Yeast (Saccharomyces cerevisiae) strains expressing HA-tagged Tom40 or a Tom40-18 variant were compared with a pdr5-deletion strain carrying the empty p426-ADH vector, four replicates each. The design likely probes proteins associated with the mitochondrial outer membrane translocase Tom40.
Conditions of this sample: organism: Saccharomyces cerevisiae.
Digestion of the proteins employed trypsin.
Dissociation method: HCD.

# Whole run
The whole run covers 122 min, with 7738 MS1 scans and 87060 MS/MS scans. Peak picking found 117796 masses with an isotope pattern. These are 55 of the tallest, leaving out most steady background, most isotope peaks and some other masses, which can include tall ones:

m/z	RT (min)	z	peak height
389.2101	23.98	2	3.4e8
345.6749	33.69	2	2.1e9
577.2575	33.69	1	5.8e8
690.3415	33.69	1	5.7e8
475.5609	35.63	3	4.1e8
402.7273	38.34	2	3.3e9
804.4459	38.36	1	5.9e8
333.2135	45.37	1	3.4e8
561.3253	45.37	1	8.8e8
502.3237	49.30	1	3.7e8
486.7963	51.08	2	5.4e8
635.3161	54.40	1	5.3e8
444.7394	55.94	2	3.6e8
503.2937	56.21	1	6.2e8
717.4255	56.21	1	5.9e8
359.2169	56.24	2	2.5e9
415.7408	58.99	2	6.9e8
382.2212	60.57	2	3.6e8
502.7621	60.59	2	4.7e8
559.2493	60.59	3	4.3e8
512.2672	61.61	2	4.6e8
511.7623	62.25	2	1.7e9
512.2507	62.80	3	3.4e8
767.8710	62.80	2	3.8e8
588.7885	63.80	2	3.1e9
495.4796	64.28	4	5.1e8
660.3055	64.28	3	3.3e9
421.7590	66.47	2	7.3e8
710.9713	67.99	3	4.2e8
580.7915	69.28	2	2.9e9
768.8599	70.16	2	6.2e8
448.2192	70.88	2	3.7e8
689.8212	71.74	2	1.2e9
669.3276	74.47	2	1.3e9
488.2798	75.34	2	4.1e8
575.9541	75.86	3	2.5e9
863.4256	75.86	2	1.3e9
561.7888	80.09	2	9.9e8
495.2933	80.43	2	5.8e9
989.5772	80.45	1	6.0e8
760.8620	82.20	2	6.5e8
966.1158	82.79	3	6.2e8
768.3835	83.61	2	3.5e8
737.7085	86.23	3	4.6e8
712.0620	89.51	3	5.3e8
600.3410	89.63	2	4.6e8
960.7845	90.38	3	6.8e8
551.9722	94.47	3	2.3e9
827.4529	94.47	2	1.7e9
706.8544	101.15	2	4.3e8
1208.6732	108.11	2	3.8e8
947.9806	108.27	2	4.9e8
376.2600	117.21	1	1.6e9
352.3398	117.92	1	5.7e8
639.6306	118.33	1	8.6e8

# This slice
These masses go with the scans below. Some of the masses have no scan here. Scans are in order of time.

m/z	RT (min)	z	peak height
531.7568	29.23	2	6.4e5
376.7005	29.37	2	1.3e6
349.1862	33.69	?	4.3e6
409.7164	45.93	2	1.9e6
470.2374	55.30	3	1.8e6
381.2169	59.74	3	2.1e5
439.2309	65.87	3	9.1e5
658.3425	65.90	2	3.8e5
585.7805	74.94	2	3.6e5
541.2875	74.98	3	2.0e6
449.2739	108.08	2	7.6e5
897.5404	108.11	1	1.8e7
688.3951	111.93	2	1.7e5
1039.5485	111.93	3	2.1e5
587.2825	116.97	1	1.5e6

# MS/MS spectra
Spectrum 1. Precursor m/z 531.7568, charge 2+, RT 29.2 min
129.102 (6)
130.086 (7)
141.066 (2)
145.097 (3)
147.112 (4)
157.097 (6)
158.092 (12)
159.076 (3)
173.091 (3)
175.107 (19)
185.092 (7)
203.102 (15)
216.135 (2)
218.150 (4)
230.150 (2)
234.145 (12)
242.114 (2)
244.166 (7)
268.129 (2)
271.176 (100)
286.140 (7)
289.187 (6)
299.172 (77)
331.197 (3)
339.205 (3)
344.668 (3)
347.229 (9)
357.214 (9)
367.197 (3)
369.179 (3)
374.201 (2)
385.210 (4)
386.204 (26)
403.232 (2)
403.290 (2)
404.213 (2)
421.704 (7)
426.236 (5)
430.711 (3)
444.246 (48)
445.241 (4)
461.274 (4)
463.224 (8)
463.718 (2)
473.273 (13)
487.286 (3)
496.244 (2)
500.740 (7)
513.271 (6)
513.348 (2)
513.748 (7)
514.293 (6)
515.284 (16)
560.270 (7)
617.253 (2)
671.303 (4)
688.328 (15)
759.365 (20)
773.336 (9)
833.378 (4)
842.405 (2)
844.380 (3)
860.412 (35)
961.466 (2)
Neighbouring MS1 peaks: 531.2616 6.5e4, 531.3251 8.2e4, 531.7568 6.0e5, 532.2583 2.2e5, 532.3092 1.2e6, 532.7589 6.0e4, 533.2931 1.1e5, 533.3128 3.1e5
Peak labels:
  147.112 y1 +K
  244.166 y2 +P
  331.197 y3 +S
  445.241 y4 +N
  560.270 y5 +D
  688.328 y6 +Q
  344.668 y6^2
  759.365 y7 +A
  860.412 y8 +T
  430.711 y8^2
  961.466 y9 +T
  203.102 b2 +TT
  129.102 y1-H2O
  130.086 y1-NH3
  671.303 y6-NH3
  842.405 y8-H2O
  421.704 y8-H2O^2
  185.092 b2-H2O
  286.140 b3-H2O
  175.107 a2
Proposed peptide: TTTAQDNSPK (0.99)

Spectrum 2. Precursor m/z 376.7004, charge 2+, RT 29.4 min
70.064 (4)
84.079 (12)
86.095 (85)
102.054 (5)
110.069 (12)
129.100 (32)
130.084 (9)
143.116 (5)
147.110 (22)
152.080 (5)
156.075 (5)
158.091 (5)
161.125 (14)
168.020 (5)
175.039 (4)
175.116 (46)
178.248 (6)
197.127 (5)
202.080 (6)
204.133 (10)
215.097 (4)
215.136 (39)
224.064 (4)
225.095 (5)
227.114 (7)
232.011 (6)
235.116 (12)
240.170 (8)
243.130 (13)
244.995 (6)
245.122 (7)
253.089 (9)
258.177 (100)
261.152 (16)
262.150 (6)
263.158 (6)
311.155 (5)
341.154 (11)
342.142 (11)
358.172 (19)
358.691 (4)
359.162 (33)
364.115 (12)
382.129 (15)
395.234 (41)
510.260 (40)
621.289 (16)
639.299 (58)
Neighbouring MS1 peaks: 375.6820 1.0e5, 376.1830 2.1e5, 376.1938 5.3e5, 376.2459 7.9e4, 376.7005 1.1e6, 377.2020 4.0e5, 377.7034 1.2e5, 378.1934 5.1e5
Peak labels:
  156.075 y1 +H
  227.114 y2 +A
  510.260 y5 +SPV
  639.299 y6 +E
  243.130 b2 +LE
  621.289 y6-H2O
  311.155 y6-H2O^2
  215.136 a2
  70.064 imm. P
  86.095 imm. L/I
  102.054 imm. E
  110.069 imm. H
Proposed peptide: LESPVAH (0.30)

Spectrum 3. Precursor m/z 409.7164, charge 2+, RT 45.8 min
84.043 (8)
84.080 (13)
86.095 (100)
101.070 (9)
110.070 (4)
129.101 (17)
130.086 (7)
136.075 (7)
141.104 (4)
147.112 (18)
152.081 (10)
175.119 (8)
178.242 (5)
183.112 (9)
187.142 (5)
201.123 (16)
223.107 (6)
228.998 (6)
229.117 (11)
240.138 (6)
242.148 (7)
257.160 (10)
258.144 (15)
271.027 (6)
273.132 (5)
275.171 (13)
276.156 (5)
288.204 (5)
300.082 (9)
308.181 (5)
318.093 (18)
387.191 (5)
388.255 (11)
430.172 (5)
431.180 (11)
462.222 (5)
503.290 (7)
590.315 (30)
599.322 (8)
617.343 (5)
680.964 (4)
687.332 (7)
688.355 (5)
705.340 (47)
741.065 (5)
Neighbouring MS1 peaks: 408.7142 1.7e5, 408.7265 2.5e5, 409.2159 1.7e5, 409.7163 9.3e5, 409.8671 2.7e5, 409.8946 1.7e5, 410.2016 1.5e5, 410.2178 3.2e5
Peak labels:
  147.112 y1 +K
  275.171 y2 +Q
  388.255 y3 +L
  503.290 y4 +D
  590.315 y5 +S
  705.340 y6 +D
  229.117 b2 +ID
  431.180 b4 +SD
  129.101 y1-H2O
  130.086 y1-NH3
  257.160 y2-H2O
  258.144 y2-NH3
  687.332 y6-H2O
  201.123 a2
  242.148 internal LQ
  300.082 internal DSD-H2O
  318.093 internal DSD
  84.043 imm. Q-NH3
  84.080 imm. K-NH3
  86.095 imm. L/I
  101.070 imm. Q
Proposed peptide: IDSDLQK (0.99)

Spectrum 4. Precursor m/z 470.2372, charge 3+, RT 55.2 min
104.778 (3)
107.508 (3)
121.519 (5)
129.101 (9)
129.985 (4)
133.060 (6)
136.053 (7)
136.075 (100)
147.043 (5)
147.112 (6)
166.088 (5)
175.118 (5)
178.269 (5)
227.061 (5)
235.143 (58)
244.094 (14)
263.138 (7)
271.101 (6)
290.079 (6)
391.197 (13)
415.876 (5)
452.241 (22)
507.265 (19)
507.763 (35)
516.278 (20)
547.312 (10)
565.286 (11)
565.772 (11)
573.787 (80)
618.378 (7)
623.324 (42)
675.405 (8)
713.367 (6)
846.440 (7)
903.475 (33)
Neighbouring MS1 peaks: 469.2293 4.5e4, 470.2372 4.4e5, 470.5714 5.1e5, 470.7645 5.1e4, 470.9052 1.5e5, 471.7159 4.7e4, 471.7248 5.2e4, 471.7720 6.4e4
Peak labels:
  147.112 y1 +K
  516.278 y8^2
  573.787 y9^2 +D
  623.324 y10^2 +V
  263.138 b2 +YV
  129.101 y1-H2O
  507.265 y8-H2O^2
  507.763 y8-NH3^2
  235.143 a2
  136.075 imm. Y
Proposed peptide: YVDNNRSNWLK (0.90)

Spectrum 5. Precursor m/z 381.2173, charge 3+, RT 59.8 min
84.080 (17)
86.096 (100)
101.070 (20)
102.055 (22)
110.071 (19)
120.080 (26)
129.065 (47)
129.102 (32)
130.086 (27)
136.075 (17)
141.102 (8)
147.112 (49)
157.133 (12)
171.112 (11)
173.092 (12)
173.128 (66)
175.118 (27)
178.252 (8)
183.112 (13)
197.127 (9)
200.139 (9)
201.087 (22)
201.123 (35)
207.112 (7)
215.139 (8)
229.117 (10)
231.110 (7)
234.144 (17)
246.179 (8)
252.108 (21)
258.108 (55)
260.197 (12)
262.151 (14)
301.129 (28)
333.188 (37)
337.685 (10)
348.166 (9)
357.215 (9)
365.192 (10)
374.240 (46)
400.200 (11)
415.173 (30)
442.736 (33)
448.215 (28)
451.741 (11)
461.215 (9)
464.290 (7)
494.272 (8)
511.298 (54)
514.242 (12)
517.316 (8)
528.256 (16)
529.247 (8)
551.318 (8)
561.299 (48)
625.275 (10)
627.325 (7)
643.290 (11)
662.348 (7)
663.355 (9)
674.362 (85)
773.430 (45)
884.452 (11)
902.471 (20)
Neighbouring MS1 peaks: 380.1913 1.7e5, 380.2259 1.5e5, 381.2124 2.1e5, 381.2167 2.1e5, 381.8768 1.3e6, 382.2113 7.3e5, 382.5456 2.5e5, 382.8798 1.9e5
Peak labels:
  147.112 y1 +K
  246.179 y2 +V
  197.127 y3^2 +F
  464.290 y4 +A
  551.318 y5 +S
  129.102 y1-H2O
  130.086 y1-NH3
  461.215 b4-NH3
  231.110 b4-NH3^2
  84.080 imm. K-NH3
  86.096 imm. L/I
  110.071 imm. H
  120.080 imm. F
Proposed peptide: KPHDISAFVK (0.99)

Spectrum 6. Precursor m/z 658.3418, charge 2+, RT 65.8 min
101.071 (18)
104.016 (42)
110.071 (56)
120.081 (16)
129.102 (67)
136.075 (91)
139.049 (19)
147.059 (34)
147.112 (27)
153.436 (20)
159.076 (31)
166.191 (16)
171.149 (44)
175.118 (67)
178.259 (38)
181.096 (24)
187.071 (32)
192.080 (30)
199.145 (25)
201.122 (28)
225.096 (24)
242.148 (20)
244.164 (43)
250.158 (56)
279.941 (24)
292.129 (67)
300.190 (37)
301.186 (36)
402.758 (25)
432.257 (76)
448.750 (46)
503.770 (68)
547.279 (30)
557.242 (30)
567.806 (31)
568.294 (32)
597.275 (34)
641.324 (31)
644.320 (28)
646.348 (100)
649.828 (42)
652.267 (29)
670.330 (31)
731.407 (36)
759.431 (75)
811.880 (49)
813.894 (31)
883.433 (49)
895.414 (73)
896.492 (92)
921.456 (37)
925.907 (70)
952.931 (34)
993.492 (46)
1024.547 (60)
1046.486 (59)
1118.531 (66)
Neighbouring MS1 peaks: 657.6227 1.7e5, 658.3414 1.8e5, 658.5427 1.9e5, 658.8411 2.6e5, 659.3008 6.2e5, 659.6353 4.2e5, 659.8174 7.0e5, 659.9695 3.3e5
Peak labels:
  175.118 y1 +R
  432.257 y4 +LSG
  547.279 y5 +D
  646.348 y6 +V
  759.431 y7 +I
  896.492 y8 +H
  448.750 y8^2
  1024.547 y9 +Q
  292.129 b2 +YQ
  557.242 b4 +QH
  670.330 b5 +I
  503.770 y9-H2O^2
  567.806 y10-H2O^2
  568.294 y10-NH3^2
  649.828 precursor-NH3^2
  201.122 internal LS
  101.071 imm. Q
  110.071 imm. H
  136.075 imm. Y
Proposed peptide: YQQHIVDLSGR (0.99)

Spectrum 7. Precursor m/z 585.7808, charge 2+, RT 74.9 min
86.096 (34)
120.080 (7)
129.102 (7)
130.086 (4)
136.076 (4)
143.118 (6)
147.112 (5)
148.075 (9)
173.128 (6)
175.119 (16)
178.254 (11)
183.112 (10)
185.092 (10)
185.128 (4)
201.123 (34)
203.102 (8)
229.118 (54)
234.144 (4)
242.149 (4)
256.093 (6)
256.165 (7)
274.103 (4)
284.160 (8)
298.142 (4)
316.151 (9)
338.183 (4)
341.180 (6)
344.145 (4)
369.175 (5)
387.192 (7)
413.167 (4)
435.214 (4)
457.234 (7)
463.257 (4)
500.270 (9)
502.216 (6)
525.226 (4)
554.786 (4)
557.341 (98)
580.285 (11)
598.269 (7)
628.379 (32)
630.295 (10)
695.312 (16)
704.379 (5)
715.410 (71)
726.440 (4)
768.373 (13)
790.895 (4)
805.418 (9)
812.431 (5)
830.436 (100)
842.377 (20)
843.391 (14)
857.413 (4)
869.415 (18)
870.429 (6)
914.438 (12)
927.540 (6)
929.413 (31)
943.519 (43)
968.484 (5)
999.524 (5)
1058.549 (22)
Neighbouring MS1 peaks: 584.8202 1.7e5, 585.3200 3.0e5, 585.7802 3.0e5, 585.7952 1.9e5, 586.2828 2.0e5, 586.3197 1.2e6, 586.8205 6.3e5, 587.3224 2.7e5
Peak labels:
  175.119 y1 +R
  580.285 y4 +NYQ
  695.312 y5 +D
  842.377 y6 +F
  929.413 y7 +S
  242.149 b3 +AGL
  86.096 imm. L/I
  120.080 imm. F
  136.076 imm. Y
Proposed peptide: AGLSFDNYQR (0.99)
Another precursor seems to contribute: LDIDSAPITAR/2 at m/z 586.32, with b2 229.118, y5 557.341, y6 628.379, y7 715.410, y8 830.436, y9 943.519, y10 1058.549

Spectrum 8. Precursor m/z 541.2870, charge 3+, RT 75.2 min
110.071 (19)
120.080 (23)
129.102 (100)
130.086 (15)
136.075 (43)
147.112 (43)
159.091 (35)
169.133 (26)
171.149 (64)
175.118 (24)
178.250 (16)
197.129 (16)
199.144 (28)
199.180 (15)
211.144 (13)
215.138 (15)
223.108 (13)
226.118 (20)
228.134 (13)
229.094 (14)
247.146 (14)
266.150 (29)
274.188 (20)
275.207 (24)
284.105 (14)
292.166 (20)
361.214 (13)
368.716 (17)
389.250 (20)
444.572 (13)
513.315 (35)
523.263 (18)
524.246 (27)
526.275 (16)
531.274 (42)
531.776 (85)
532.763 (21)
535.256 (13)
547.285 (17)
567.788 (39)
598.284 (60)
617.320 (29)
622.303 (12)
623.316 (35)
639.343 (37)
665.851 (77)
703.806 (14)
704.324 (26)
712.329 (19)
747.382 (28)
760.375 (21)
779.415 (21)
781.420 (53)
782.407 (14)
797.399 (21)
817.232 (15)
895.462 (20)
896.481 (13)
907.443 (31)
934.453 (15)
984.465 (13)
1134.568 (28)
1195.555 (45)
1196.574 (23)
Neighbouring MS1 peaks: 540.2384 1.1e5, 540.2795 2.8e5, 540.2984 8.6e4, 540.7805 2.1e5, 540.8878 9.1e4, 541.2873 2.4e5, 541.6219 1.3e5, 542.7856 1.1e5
Peak labels:
  175.118 y1 +R
  274.188 y2 +V
  623.316 y5 +GYE
  760.375 y6 +H
  907.443 y7 +F
  1134.568 y10 +GGI
  567.788 y10^2
  617.320 y11^2 +V
  665.851 y12^2 +P
  747.382 y13^2 +Y
  292.166 b2 +KY
  228.134 internal GGI
  110.071 imm. H
  120.080 imm. F
  136.075 imm. Y
Proposed peptide: KYPVGGIFHGYEVR (0.99)

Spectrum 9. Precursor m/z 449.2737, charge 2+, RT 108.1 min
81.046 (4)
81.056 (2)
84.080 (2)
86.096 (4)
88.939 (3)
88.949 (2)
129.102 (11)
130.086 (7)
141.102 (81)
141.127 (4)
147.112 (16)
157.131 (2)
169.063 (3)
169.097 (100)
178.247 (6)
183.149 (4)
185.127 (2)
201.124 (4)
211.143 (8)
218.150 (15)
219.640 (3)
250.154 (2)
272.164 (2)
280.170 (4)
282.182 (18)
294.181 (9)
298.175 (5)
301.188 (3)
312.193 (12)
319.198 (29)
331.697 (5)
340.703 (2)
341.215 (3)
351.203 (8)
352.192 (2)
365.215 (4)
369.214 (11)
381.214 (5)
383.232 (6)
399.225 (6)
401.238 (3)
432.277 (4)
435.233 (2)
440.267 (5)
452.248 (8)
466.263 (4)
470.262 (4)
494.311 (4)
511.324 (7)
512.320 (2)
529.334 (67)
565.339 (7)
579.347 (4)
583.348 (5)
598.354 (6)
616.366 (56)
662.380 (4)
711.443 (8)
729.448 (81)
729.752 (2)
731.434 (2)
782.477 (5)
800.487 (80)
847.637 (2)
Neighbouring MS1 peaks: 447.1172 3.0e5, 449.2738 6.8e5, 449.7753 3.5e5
Peak labels:
  147.112 y1 +K
  218.150 y2 +A
  319.198 y3 +T
  432.277 y4 +L
  529.334 y5 +P
  616.366 y6 +S
  729.448 y7 +L
  800.487 y8 +A
  169.097 b2 +PA
  282.182 b3 +L
  369.214 b4 +S
  466.263 b5 +P
  579.347 b6 +L
  129.102 y1-H2O
  130.086 y1-NH3
  201.124 y2-NH3
  301.188 y3-H2O
  511.324 y5-H2O
  598.354 y6-H2O
  711.443 y7-H2O
  782.477 y8-H2O
  351.203 b4-H2O
  662.380 b7-H2O
  141.102 a2
  341.215 a4
  440.267 precursor-H2O^2
  183.149 internal PL-CO
  185.127 internal AL
  211.143 internal PL
  294.181 internal PLT-H2O
  298.175 internal LSP
  312.193 internal PLT
  399.225 internal SPLT
  84.080 imm. K-NH3
  86.096 imm. L/I
Proposed peptide: PALSPLTAK (0.99)

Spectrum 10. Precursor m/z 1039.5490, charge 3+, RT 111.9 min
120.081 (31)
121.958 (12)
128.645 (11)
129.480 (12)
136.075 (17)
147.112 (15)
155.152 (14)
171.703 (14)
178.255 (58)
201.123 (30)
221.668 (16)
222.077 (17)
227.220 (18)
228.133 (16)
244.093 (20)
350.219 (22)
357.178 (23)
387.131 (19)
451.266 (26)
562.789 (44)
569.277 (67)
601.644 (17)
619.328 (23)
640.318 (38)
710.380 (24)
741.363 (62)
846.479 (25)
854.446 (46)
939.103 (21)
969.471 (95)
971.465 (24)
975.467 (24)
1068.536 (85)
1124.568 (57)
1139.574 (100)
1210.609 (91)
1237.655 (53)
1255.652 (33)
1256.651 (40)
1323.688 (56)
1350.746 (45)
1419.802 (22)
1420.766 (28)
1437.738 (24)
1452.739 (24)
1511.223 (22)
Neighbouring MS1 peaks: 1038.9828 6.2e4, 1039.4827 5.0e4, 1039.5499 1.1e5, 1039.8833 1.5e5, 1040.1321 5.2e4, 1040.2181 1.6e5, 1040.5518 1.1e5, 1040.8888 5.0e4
Peak labels:
  147.112 y1 +K
  569.277 y4 +C[+71.0371]FT
  640.318 y5 +A
  741.363 y6 +T
  854.446 y7 +I
  969.471 y8 +D
  1068.536 y9 +V
  1139.574 y10 +A
  1210.609 y11 +A
  1323.688 y12 +L
  1452.739 y13 +E
  350.219 b3 +VLH
  451.266 b4 +T
  846.479 b8
  1124.568 b10 +YD
  562.789 b10^2
  1237.655 b11 +L
  619.328 b11^2
  1350.746 b12 +L
  1420.766 b13-NH3
  710.380 b13-H2O^2
  201.123 internal LS
  228.133 internal NI
  244.093 internal NE
  357.178 internal LNE
  120.081 imm. F
  136.075 imm. Y
Proposed peptide: VLHTPNIAYDLLSLNELAAVDITAC[+71.0371]FTK (0.90)

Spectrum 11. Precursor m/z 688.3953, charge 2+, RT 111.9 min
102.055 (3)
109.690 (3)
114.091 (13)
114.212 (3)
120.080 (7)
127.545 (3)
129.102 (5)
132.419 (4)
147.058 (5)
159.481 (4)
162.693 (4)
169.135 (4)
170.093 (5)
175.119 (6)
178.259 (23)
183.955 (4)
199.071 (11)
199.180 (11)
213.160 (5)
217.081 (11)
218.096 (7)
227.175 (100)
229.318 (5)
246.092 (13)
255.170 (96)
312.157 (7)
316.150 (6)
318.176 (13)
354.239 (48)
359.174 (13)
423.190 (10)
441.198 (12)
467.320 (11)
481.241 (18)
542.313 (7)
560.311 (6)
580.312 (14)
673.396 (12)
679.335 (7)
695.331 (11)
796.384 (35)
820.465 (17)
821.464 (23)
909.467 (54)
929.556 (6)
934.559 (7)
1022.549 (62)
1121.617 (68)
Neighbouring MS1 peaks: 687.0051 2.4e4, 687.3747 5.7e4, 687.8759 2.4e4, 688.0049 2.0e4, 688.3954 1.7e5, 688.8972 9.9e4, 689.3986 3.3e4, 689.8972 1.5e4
Peak labels:
  318.176 y3 +GNK
  481.241 y4 +Y
  580.312 y5 +V
  695.331 y6 +D
  796.384 y7 +T
  909.467 y8 +L
  1022.549 y9 +I
  1121.617 y10 +V
  255.170 b2 +[Acetyl]-VI
  354.239 b3 +V
  467.320 b4 +I
  129.102 y1-H2O
  114.091 a1
  227.175 a2
  199.071 internal TD-H2O
  213.160 internal IV
  217.081 internal TD
  316.150 internal TDV
Proposed peptide: [Acetyl]-VIVILTDVYGNK (0.80)

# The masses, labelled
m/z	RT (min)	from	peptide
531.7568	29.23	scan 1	TTTAQDNSPK
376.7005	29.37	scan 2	LESPVAH (only a guess)
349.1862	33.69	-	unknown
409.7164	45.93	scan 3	IDSDLQK
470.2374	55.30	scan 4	YVDNNRSNWLK
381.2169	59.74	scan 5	KPHDISAFVK
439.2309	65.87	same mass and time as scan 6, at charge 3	YQQHIVDLSGR
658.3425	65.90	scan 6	YQQHIVDLSGR
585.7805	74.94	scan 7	AGLSFDNYQR
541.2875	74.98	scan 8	KYPVGGIFHGYEVR
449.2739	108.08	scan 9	PALSPLTAK
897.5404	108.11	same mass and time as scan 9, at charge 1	PALSPLTAK
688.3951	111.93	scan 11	[Acetyl]-VIVILTDVYGNK (uncertain)
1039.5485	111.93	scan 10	VLHTPNIAYDLLSLNELAAVDITAC[+71.0371]FTK
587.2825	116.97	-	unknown